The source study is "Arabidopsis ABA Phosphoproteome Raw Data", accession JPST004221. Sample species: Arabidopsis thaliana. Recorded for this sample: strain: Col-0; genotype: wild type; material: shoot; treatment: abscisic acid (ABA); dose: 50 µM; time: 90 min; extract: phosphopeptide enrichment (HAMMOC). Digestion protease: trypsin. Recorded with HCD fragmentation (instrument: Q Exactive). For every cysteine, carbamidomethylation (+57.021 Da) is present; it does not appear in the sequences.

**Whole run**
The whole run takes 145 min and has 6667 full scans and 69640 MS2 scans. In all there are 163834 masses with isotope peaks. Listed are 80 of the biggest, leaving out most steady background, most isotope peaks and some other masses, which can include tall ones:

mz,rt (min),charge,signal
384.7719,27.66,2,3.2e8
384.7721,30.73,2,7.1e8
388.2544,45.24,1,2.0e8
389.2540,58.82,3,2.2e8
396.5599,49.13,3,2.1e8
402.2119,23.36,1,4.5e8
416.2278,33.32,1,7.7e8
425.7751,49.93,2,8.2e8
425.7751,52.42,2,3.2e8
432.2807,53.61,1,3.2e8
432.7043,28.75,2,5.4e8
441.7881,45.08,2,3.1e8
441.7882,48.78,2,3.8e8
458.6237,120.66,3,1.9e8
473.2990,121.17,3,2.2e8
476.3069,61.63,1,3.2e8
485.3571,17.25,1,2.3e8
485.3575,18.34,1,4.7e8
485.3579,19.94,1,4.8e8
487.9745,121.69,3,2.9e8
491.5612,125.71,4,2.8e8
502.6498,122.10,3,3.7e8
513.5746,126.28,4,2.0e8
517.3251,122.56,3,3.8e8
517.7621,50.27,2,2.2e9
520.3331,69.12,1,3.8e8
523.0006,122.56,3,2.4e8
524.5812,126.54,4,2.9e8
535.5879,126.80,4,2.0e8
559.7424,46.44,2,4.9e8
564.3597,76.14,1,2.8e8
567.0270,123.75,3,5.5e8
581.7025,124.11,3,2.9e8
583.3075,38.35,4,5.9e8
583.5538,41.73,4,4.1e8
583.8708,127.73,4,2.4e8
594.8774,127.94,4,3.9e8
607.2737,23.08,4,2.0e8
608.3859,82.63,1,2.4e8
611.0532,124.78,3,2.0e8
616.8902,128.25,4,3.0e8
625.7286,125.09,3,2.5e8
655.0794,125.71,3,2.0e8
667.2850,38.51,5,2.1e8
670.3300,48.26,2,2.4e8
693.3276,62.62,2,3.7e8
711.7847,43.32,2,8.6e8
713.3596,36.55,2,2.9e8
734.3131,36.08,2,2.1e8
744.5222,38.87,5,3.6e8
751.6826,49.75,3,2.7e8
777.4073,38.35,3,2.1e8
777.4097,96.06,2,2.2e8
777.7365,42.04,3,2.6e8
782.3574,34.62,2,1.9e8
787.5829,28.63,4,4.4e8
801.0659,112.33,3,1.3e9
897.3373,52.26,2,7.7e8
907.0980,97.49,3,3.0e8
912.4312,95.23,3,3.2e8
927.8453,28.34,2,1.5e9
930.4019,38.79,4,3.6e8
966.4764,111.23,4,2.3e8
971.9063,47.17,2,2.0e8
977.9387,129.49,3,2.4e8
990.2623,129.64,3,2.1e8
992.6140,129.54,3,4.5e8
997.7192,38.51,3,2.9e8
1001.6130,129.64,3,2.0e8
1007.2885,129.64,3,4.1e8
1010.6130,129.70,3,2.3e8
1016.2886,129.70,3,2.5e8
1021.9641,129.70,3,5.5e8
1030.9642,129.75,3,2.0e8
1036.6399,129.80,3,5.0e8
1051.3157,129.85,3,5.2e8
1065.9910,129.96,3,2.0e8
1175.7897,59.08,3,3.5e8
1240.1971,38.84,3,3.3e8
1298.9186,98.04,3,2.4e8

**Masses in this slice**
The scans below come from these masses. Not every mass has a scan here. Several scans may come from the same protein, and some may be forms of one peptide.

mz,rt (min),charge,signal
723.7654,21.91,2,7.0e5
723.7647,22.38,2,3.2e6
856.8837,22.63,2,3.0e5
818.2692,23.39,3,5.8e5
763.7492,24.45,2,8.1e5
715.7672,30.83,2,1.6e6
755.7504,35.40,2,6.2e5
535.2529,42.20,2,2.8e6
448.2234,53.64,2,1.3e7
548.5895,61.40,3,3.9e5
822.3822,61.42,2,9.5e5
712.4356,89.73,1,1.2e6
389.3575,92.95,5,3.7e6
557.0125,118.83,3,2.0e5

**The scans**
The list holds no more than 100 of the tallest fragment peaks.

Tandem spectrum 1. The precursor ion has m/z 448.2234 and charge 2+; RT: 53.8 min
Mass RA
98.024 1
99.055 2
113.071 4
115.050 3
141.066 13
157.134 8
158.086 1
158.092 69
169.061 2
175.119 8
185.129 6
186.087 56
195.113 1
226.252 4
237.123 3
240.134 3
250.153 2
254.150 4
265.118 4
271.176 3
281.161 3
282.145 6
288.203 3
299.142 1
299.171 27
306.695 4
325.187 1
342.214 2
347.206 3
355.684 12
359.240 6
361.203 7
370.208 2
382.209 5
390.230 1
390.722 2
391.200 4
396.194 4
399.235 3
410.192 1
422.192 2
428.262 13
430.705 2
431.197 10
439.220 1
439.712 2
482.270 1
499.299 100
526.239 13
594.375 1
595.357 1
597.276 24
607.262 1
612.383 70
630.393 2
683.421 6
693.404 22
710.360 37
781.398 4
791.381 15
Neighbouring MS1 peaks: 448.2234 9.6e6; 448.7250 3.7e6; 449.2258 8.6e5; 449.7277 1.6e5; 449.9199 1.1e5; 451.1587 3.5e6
Plausible peptides:
  NALAS(ph)ALR (very strong)
Fragment matches: 499.299 y5-98; 612.383 y6-98; 158.092 a2; 186.087 b2; 710.360 y6; 299.171 b3; 597.276 y5; 428.262 y4-98; 526.239 y4; 355.684 y6^2+; 175.119 y1; 157.134 internal-AL-28; 359.240 y3; 282.145 b3-17; 683.421 y7-98; 185.129 internal-AL; 391.200 y7^2+; 781.398 y7; 306.695 y6-98^2+; 271.176 a3; 288.203 y2; 281.161 b3-18; 399.235 p-98^2+; 250.153 y5-98^2+; 169.061 b2-17; 439.712 p-17^2+; 370.208 b4; 342.214 y3-17; 439.220 p-18^2+; 299.142 y5^2+

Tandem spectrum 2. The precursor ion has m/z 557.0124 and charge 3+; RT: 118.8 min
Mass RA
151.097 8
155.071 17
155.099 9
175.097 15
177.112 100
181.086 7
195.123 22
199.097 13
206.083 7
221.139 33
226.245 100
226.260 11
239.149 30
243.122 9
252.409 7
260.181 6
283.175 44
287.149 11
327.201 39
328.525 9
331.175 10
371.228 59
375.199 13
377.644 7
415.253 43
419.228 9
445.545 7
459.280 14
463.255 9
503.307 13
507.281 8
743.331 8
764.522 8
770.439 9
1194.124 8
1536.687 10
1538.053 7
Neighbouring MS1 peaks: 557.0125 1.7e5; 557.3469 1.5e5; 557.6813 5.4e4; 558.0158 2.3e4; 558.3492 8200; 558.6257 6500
Plausible peptides: none found

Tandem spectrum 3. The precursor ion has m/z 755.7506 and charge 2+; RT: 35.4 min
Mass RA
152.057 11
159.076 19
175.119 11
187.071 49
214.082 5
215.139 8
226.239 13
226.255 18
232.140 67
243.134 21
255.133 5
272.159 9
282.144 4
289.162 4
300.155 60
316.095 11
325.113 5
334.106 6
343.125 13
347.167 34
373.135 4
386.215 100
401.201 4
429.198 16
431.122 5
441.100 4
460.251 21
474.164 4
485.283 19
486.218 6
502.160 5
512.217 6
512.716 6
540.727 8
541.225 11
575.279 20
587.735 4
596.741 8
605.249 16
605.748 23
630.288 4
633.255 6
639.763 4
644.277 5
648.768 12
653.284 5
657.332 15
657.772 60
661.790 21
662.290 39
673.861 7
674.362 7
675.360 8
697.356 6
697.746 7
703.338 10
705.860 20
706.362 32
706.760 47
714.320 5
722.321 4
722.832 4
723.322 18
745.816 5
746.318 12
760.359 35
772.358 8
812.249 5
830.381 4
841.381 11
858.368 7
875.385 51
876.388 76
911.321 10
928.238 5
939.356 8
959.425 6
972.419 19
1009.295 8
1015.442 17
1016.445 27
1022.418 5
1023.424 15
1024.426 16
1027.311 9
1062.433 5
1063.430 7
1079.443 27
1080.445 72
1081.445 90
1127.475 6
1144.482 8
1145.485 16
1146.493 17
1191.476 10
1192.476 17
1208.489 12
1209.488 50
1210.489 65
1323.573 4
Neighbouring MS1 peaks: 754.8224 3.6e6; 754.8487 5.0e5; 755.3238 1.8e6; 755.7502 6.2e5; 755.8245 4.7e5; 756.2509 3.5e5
Plausible peptides:
  S(ph)SGEMS(ph)DGDVPGGR (weak)
  SS(ph)GEMS(ph)DGDVPGGR (weak)
Positional isomers that this scan does not fully resolve.
Fragment matches, assuming the first: 386.215 y4; 232.140 y2; 706.760 p-98^2+; 972.419 y10-98; 485.283 y5; 657.332 y7; 343.125 b4-98; 175.119 y1; 841.381 y9-98; 1027.311 b10-98; 772.358 y8; 939.356 y9; 214.082 b3-98; 928.238 b9-98; 289.162 y3; 441.100 b4; 474.164 b5-98

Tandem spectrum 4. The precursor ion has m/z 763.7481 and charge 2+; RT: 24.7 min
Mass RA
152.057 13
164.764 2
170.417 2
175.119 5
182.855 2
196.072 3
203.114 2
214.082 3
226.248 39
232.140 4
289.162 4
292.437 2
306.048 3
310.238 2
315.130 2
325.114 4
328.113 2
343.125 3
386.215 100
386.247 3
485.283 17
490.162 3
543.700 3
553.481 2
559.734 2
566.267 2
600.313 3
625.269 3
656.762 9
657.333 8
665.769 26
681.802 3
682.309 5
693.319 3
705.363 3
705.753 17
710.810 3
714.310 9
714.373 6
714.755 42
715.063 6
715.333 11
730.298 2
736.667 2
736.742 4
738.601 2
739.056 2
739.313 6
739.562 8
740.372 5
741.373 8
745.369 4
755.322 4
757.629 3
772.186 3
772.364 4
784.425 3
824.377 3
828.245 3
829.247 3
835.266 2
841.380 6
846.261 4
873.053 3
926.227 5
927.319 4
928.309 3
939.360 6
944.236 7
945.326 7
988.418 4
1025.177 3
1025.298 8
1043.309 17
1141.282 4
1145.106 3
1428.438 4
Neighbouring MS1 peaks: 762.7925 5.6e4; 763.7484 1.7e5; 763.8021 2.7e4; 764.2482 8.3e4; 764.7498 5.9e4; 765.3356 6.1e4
Plausible peptides:
  S(ph)SGEM(ox)S(ph)DGDVPGGR (weak)
  SS(ph)GEM(ox)S(ph)DGDVPGGR (very weak)
Positional isomers that this scan does not fully resolve.
Fragment matches, assuming the first: 386.215 y4; 714.755 p-98^2+; 485.283 y5; 1043.309 b10-98; 657.333 y7; 944.236 b9-98; 841.380 y9-98; 939.360 y9; 175.119 y1; 232.140 y2; 988.418 y10-98; 772.364 y8; 289.162 y3; 1141.282 b10; 343.125 b4-98; 772.186 b7-98; 490.162 b5-98; 543.700 y10^2+; 600.313 y6; 214.082 b3-98

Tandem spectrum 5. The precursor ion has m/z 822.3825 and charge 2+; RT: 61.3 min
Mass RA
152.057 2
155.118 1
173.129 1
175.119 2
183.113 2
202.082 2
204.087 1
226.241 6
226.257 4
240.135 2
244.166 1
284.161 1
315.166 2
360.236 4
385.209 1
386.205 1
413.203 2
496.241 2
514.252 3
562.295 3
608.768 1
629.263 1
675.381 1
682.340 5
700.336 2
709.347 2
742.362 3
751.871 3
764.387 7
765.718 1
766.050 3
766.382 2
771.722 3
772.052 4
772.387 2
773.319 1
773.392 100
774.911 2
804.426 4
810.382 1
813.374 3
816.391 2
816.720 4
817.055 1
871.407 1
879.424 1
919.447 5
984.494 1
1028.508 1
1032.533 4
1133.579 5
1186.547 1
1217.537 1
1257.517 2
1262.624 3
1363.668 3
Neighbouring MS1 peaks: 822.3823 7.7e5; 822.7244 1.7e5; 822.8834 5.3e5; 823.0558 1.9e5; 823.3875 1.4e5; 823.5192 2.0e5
Plausible peptides:
  T(ph)VTETIDEISDGRK (very strong)
Fragment matches: 773.392 p-98^2+; 919.447 y8; 1133.579 y10; 682.340 y12^2+; 360.236 y3; 804.426 y7; 1032.533 y9; 562.295 y5; 813.374 p-18^2+; 742.362 b7-98; 1363.668 y12; 514.252 b5-98; 1262.624 y11; 413.203 b4-98; 183.113 b2-98; 700.336 b13-98^2+; 675.381 y6; 284.161 b3-98; 871.407 b8-98; 984.494 b9-98; 1186.547 b11-98

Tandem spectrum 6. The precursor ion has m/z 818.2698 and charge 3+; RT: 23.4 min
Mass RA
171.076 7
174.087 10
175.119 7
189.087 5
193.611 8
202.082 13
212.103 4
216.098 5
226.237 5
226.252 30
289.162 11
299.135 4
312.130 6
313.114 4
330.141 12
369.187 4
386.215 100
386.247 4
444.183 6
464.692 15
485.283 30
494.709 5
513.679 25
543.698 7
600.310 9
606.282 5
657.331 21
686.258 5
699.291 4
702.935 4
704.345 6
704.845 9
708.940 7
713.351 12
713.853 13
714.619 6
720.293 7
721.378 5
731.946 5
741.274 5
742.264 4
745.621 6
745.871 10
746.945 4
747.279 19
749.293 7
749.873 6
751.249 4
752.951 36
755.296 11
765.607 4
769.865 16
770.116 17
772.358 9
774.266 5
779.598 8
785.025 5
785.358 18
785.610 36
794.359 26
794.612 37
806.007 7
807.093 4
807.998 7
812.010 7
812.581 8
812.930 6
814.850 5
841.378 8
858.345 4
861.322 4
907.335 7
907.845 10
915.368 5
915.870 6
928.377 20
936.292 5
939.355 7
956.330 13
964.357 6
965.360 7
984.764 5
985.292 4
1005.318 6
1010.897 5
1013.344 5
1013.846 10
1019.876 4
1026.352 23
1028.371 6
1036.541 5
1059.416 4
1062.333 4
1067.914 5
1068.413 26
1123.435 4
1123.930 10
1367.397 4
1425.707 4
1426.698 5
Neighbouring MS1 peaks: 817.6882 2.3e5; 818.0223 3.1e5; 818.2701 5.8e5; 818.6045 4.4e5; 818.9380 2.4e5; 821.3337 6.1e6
Plausible peptides:
  NSQNSCRS(ph)S(ph)GEM(ox)S(ph)DGDVPGGR (moderate)
  NSQNS(ph)CRSS(ph)GEM(ox)S(ph)DGDVPGGR (very weak)
  NSQNS(ph)CRS(ph)SGEM(ox)S(ph)DGDVPGGR (very weak)
Positional isomers that this scan does not fully resolve.
Fragment matches, assuming the first: 386.215 y4; 785.610 p-98^3+; 485.283 y5; 657.331 y7; 956.330 y17-98^2+; 202.082 b2; 330.141 b3; 289.162 y3; 1013.846 y18-98^2+ 13C; 174.087 a2; 772.358 y8; 600.310 y6; 841.378 y9-98; 193.611 y4^2+; 175.119 y1; 939.355 y9; 543.698 y10^2+; 312.130 b3-18; 444.183 b4; 1005.318 y17^2+; 1013.344 y18-98^2+; 984.764 b16^2+; 494.709 y10-98^2+; 1062.333 y18^2+; 212.103 internal-PGG; 751.249 y19^3+; 369.187 y4-17; 1367.397 b11; 313.114 b3-17

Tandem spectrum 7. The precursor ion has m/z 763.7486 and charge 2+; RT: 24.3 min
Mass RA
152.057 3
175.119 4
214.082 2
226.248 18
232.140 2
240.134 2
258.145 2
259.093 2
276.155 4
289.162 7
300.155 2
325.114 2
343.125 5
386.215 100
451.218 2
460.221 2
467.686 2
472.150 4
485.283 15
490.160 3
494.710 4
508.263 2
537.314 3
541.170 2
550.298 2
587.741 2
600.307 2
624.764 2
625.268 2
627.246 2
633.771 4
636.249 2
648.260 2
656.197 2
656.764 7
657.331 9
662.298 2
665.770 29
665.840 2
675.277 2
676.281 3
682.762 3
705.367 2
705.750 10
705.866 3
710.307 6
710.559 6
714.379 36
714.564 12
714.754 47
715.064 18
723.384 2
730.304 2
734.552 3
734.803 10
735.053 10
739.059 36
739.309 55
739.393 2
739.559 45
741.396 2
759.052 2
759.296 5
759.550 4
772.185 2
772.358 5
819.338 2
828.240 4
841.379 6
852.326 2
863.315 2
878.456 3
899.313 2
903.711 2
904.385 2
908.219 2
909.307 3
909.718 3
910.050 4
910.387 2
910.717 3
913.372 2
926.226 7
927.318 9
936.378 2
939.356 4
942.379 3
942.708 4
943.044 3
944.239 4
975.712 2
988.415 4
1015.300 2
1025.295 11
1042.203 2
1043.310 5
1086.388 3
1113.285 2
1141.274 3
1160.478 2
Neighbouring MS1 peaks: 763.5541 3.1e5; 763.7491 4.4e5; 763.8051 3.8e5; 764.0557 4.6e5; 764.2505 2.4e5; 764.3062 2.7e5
Plausible peptides:
  S(ph)SGEM(ox)S(ph)DGDVPGGR (moderate)
  SS(ph)GEM(ox)S(ph)DGDVPGGR (very weak)
Positional isomers that this scan does not fully resolve.
Fragment matches, assuming the first: 386.215 y4; 714.754 p-98^2+; 485.283 y5; 657.331 y7; 289.162 y3; 841.379 y9-98; 343.125 b4-98; 772.358 y8; 1043.310 b10-98; 988.415 y10-98; 939.356 y9; 944.239 b9-98; 175.119 y1; 494.710 y10-98^2+; 1141.274 b10; 490.160 b5-98; 1086.388 y10; 214.082 b3-98; 600.307 y6; 232.140 y2; 772.185 b7-98; 1113.285 a10; 1042.203 b9; 587.741 y12-98^2+

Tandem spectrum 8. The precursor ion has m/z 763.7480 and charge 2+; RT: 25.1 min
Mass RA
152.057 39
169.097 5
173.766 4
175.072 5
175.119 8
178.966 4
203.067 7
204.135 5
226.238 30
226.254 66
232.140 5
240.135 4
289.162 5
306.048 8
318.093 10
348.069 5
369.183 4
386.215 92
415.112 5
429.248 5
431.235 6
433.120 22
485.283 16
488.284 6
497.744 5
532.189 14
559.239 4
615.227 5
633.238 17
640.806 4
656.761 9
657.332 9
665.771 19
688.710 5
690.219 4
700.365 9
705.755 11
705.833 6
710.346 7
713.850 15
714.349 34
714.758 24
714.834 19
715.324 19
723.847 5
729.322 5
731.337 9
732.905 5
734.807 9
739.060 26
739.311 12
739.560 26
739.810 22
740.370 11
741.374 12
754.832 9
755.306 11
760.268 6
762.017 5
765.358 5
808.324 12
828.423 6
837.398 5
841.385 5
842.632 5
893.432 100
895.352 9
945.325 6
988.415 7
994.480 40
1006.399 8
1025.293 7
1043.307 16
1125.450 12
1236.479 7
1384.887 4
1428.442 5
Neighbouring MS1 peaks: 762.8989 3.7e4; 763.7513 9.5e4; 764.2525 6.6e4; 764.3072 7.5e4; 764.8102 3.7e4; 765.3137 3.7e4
Plausible peptides:
  S(ph)SGEM(ox)S(ph)DGDVPGGR (moderate)
  SS(ph)GEM(ox)S(ph)DGDVPGGR (very weak)
Positional isomers that this scan does not fully resolve.
Fragment matches, assuming the first: 386.215 y4; 714.758 p-98^2+; 1043.307 b10-98; 485.283 y5; 657.332 y7; 175.119 y1; 988.415 y10-98; 289.162 y3; 841.385 y9-98; 232.140 y2
Further peaks fit a co-eluting peptide: DSDDVTPSSSSSSVR/2 at m/z 763.34, with 203.067 b2; 318.093 b3; 433.120 b4; 532.189 b5; 633.238 b6; 893.432 y9; 994.480 y10

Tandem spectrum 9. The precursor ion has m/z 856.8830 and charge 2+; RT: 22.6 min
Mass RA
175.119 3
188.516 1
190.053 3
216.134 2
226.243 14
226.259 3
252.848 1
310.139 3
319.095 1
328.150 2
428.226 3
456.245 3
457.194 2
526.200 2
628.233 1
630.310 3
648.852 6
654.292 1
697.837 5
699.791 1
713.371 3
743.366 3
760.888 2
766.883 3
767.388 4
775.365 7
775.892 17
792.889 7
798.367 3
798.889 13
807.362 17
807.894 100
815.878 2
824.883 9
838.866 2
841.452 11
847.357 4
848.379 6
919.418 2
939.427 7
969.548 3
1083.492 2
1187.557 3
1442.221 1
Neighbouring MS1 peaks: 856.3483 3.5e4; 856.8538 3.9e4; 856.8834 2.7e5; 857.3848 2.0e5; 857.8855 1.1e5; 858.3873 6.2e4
Plausible peptides:
  (ac)-M(ox)EPTEKPSTKPSS(ph)R (weak)
  (ac)-M(ox)EPTEKPSTKPS(ph)SR (weak)
Positional isomers that this scan does not fully resolve.
Fragment matches, assuming the first: 807.894 p-98^2+; 841.452 y8-98; 824.883 p-64^2+; 939.427 y8; 648.852 y12-98^2+; 697.837 y12^2+; 428.226 y4-98; 456.245 internal-PTEK; 190.053 b1; 713.371 y13-98^2+; 969.548 y9-98; 310.139 internal-EPT-18; 1187.557 b10; 175.119 y1; 328.150 internal-EPT; 457.194 internal-EPTE; 526.200 y4; 628.233 b5-18; 319.095 b2; 654.292 y5

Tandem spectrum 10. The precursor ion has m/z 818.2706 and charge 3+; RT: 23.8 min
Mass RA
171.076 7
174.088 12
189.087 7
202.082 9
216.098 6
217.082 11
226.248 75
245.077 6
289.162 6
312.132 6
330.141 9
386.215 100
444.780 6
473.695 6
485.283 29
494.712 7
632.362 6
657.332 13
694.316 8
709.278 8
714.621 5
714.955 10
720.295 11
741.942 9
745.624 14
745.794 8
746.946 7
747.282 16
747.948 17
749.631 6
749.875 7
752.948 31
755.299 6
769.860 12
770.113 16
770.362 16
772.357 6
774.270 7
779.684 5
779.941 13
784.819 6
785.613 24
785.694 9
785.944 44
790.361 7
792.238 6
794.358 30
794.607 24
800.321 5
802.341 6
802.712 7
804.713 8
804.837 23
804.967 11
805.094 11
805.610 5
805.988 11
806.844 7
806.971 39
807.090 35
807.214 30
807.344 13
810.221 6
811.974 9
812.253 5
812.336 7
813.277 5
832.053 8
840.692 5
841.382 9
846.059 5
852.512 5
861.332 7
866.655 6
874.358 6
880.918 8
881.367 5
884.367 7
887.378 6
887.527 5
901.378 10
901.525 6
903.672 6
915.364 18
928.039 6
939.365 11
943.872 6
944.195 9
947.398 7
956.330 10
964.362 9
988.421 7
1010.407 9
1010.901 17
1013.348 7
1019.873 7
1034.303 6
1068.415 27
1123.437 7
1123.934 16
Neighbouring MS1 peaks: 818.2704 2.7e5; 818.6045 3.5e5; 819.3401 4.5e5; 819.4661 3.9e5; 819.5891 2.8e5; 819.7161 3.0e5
Plausible peptides:
  NSQNSCRS(ph)S(ph)GEM(ox)S(ph)DGDVPGGR (weak)
  NSQNS(ph)CRSS(ph)GEM(ox)S(ph)DGDVPGGR (very weak)
  NSQNS(ph)CRS(ph)SGEM(ox)S(ph)DGDVPGGR (very weak)
Positional isomers that this scan does not fully resolve.
Fragment matches, assuming the first: 386.215 y4; 785.944 p-98^3+ 13C; 485.283 y5; 785.613 p-98^3+; 657.332 y7; 174.088 a2; 939.365 y9; 956.330 y17-98^2+; 202.082 b2; 841.382 y9-98; 330.141 b3; 988.421 y10-98; 1013.348 y18-98^2+; 494.712 y10-98^2+; 312.132 b3-18; 792.238 b13-98^2+; 1034.303 b17^2+; 289.162 y3; 772.357 y8

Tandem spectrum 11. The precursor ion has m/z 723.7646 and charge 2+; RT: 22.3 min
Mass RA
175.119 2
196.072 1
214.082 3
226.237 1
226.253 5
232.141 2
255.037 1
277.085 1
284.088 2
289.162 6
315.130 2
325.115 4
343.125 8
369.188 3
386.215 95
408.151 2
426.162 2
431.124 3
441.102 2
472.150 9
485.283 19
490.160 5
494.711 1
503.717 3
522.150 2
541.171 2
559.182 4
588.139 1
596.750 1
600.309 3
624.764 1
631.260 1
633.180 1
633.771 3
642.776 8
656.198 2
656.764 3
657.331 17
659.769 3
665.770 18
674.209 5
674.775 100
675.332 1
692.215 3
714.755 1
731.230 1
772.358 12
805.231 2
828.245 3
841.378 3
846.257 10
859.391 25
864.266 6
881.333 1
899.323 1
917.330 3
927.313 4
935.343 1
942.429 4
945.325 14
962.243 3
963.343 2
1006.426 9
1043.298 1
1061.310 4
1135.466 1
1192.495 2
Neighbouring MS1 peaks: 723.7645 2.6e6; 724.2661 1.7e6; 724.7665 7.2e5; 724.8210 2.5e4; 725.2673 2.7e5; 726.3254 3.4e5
Plausible peptides:
  SS(ph)GEM(ox)SDGDVPGGR (strong)
  S(ph)SGEM(ox)SDGDVPGGR (very weak)
Positional isomers that this scan does not fully resolve.
Fragment matches, assuming the first: 674.775 p-98^2+; 386.215 y4; 859.391 y9; 485.283 y5; 657.331 y7; 772.358 y8; 1006.426 y10; 343.125 b4-98; 289.162 y3; 864.266 b9-98; 490.160 b5-98; 942.429 y10-64; 1061.310 b10; 600.309 y6; 841.378 y9-18; 503.717 y10^2+; 692.215 b7-98; 962.243 b9; 369.188 y4-17; 214.082 b3-98; 232.141 y2; 963.343 b10-98; 175.119 y1; 441.102 b4; 1192.495 y12; 588.139 b5; 277.085 internal-EM(ox); 494.711 y10-18^2+; 255.037 b2; 1135.466 y11; 596.750 y12^2+; 714.755 p-18^2+; 1043.298 b10-18; 631.260 y13-98^2+

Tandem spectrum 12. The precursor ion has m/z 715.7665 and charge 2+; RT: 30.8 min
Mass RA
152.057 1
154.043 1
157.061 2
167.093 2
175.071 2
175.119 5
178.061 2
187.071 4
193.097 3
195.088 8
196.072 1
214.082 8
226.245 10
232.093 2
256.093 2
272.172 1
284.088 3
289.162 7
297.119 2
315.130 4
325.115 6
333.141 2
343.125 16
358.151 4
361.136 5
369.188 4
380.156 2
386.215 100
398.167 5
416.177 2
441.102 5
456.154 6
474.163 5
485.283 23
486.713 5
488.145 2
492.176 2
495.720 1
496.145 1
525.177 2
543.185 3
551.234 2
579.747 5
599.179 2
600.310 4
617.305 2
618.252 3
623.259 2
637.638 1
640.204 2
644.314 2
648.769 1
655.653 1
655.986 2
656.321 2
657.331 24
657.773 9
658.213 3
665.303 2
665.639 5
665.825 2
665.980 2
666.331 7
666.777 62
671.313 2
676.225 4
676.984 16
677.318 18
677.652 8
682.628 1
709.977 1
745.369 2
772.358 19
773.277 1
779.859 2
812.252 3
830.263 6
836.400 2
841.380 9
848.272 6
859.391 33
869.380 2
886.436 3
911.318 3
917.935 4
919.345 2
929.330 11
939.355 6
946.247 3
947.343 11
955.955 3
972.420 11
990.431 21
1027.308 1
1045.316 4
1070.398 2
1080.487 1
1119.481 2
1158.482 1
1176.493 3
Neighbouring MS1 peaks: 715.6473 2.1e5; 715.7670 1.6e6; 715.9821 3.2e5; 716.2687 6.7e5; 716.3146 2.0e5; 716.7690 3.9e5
Compared with scan 11, the neutral mass is about 16.00 Da lighter. Shared peaks include scan 11's y1, y3, y4, y5, y6, y7 and y8. Shifted by that mass: that scan's b9 to 946.247, b10 to 1045.316.
Plausible peptides:
  SSGEMS(ph)DGDVPGGR (strong)
  SS(ph)GEMSDGDVPGGR (very weak)
Positional isomers that this scan does not fully resolve.
Fragment matches, assuming the first: 386.215 y4; 666.777 p-98^2+; 657.331 y7; 485.283 y5; 772.358 y8; 343.125 b4-18; 972.420 y10-98; 947.343 b10-98; 841.380 y9-98; 214.082 b3-18; 289.162 y3; 848.272 b9-98; 939.355 y9; 361.136 b4; 486.713 y10-98^2+; 579.747 y12-98^2+; 175.119 y1; 474.163 b5-18; 187.071 internal-GE; 600.310 y6; 1045.316 b10; 369.188 y4-17; 676.225 b7-98; 946.247 b9; 623.259 y13-98^2+; 157.061 b2-18; 175.071 b2; 333.141 a4; 1070.398 y10; 551.234 y11-98^2+; 232.093 b3; 492.176 b5; 1027.308 b10-18; 1158.482 y12-98

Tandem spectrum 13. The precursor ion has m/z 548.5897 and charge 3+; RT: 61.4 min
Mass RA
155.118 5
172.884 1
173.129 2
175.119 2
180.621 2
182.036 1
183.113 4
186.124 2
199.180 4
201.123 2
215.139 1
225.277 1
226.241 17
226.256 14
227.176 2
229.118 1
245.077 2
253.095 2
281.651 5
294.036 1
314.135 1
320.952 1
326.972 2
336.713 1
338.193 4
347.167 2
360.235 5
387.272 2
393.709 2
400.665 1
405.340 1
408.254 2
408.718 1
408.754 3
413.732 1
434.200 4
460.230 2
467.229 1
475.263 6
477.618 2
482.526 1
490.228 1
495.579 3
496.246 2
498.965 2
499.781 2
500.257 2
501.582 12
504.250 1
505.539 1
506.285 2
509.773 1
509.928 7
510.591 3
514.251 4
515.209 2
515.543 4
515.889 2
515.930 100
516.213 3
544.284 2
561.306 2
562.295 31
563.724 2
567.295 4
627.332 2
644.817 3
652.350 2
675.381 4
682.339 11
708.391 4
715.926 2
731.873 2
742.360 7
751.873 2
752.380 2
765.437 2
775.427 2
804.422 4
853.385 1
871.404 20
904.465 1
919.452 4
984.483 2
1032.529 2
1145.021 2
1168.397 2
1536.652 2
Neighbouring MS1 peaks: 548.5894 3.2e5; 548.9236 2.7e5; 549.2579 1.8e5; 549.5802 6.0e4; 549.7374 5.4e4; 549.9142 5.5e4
The same neutral mass as scan 5, at another charge and at about the same time. Shared peaks include that scan's y3, y5, y6, y7, y8, y9 and y12^2+.
Plausible peptides:
  T(ph)VTETIDEISDGRK (very strong)
Fragment matches: 515.930 p-98^3+; 562.295 y5; 871.404 b8-98; 682.339 y12^2+; 742.360 b7-98; 475.263 y4; 281.651 y5^2+; 360.235 y3; 183.113 b2-98; 514.251 b5-98; 675.381 y6; 338.193 y6^2+; 804.422 y7; 919.452 y8; 567.295 y10^2+; 245.077 internal-DE; 544.284 y5-18; 627.332 b6-98; 393.709 y7-18^2+; 173.129 internal-VT-28; 731.873 y13^2+; 460.230 y8^2+; 1032.529 y9; 180.621 y3^2+; 253.095 a2; 984.483 b9-98; 201.123 internal-VT; 215.139 internal-TI; 229.118 internal-ID

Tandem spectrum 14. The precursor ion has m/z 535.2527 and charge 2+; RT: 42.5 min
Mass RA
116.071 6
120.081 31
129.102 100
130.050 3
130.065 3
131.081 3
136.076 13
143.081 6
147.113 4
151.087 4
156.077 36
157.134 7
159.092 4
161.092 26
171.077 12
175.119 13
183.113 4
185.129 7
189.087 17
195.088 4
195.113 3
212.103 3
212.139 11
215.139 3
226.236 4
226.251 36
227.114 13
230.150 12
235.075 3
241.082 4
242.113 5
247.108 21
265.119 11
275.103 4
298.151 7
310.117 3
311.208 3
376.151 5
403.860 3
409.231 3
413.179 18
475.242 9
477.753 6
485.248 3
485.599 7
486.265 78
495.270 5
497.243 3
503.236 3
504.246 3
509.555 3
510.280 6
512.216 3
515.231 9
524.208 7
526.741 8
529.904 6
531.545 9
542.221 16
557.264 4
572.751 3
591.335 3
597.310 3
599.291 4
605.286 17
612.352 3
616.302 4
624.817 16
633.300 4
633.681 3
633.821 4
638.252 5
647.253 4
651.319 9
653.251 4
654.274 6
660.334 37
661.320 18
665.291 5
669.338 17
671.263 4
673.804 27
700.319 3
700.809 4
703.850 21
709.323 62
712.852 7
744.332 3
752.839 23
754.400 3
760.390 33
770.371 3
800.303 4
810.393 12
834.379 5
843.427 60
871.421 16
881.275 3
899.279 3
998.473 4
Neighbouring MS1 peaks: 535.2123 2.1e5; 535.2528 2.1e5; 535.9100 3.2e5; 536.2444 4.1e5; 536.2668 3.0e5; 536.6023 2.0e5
Plausible peptides:
  KT(ph)VWWNR (very strong)
Fragment matches: 486.265 p-98^2+; 843.427 y6-98; 760.390 y5; 661.320 y4; 175.119 y1; 212.139 b2-98; 475.242 y3; 526.741 p-17^2+; 159.092 imm. W; 653.251 internal-T(ph)VWW; 311.208 b3-98; 310.117 b2

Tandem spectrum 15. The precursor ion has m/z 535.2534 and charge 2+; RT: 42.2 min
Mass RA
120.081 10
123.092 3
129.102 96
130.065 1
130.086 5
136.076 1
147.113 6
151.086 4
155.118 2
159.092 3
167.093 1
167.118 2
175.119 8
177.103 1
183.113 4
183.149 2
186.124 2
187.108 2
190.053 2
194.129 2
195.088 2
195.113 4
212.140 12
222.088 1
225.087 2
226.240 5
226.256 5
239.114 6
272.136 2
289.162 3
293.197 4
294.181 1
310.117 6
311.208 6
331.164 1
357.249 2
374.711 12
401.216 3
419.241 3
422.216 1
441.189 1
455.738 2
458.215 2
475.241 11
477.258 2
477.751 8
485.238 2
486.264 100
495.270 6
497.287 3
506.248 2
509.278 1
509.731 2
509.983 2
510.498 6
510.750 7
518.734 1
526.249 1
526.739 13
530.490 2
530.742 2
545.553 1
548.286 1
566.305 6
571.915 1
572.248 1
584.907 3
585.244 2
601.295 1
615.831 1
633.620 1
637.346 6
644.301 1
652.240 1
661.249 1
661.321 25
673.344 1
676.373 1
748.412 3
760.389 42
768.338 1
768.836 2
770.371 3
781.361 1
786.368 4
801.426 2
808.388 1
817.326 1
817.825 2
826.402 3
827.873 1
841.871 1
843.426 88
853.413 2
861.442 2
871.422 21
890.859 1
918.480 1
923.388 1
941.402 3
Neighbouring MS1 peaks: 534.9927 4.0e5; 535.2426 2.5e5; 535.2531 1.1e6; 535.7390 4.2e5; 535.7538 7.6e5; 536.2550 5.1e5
Same precursor as scan 14 and at about the same time. Shared peaks include that scan's b2, y1, y3, y4 and y5.
Plausible peptides:
  KT(ph)VWWNR (very strong)
Fragment matches: 486.264 p-98^2+; 843.426 y6-98; 760.389 y5; 661.321 y4; 526.739 p-17^2+; 212.140 b2-98; 475.241 y3; 175.119 y1; 310.117 b2; 311.208 b3-98; 289.162 y2; 159.092 imm. W; 941.402 y6; 497.287 b4-98; 272.136 y2-17; 458.215 y3-17; 331.164 y4^2+; 526.249 p-18^2+; 923.388 y6-18; 422.216 y6-98^2+; 644.301 y4-17

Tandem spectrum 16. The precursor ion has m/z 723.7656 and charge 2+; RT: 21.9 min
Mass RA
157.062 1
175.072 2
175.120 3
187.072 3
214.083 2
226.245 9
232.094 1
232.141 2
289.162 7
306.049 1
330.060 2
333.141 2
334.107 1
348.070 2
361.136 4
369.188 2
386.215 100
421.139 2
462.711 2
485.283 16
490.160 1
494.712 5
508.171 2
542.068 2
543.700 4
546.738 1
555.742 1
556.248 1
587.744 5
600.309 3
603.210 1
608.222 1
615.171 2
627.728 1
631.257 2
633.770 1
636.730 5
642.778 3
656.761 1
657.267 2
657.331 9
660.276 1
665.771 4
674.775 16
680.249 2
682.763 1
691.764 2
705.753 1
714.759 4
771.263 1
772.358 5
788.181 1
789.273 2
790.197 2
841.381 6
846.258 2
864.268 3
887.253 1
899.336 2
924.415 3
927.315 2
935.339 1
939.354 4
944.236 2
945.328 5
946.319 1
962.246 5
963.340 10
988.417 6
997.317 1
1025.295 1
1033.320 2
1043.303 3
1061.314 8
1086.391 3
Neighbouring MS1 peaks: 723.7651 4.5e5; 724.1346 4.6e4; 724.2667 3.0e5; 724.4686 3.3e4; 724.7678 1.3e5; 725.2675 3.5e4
Same precursor as scan 11 and at about the same time. A modification may sit on another residue here, which would move the fragments between the two sites. Shared peaks include that scan's y1, y2, y3, y4, y5, y6, y7 and y8.
Plausible peptides:
  SSGEM(ox)S(ph)DGDVPGGR (very strong)
Fragment matches: 386.215 y4; 485.283 y5; 674.775 p-98^2+; 963.340 b10-98; 657.331 y7; 1061.314 b10; 289.162 y3; 988.417 y10-98; 841.381 y9-98; 494.712 y10-98^2+; 962.246 b9; 587.744 y12-98^2+; 636.730 y12^2+; 772.358 y8; 543.700 y10^2+; 714.759 p-18^2+; 361.136 b4; 939.354 y9; 1086.391 y10; 864.268 b9-98; 1043.303 b10-18; 187.072 internal-GE; 600.309 y6; 175.120 y1; 508.171 b5; 631.257 y13-98^2+; 232.141 y2; 175.072 b2; 214.083 b3-18; 1033.320 a10; 369.188 y4-17; 691.764 p-64^2+; 944.236 b9-18; 680.249 y13^2+; 790.197 b7; 333.141 a4; 421.139 internal-SGEM(ox); 627.728 y12-18^2+; 334.107 internal-GEM(ox); 157.062 b2-18; 490.160 b5-18; 997.317 b10-64; 232.094 b3; 608.222 y11^2+

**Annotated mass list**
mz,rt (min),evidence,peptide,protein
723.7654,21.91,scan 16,SSGEM(ox)S(ph)DGDVPGGR,PHOT1
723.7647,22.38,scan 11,SS(ph)GEM(ox)SDGDVPGGR (site uncertain),PHOT1
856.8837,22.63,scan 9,(ac)-M(ox)EPTEKPSTKPSS(ph)R (site uncertain),PHOT1
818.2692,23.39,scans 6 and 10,NSQNSCRS(ph)S(ph)GEM(ox)S(ph)DGDVPGGR (site uncertain),PHOT1
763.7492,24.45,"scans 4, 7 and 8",S(ph)SGEM(ox)S(ph)DGDVPGGR (site uncertain),PHOT1
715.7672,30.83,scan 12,SSGEMS(ph)DGDVPGGR (site uncertain),PHOT1
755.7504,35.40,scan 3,S(ph)SGEMS(ph)DGDVPGGR (site uncertain),PHOT1
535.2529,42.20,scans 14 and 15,KT(ph)VWWNR,STN7
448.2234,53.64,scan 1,NALAS(ph)ALR,STN7
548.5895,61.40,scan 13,T(ph)VTETIDEISDGRK,STN7
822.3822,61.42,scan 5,T(ph)VTETIDEISDGRK,STN7
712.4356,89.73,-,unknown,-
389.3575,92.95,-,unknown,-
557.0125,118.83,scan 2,unknown,-

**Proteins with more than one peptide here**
- Scans 1, 5, 13, 14 and 15: 3 peptides of Serine/threonine-protein kinase STN7, chloroplastic (STN7, Q9S713). These scans cover residues 522-529 and 537-556 of its 562 residues.
- Scans 3, 4, 6, 7, 8, 9, 10, 11, 12 and 16: 3 peptides of Phototropin-1 (PHOT1, O48963). These scans cover residues 1-14 and 158-178 of its 996 residues.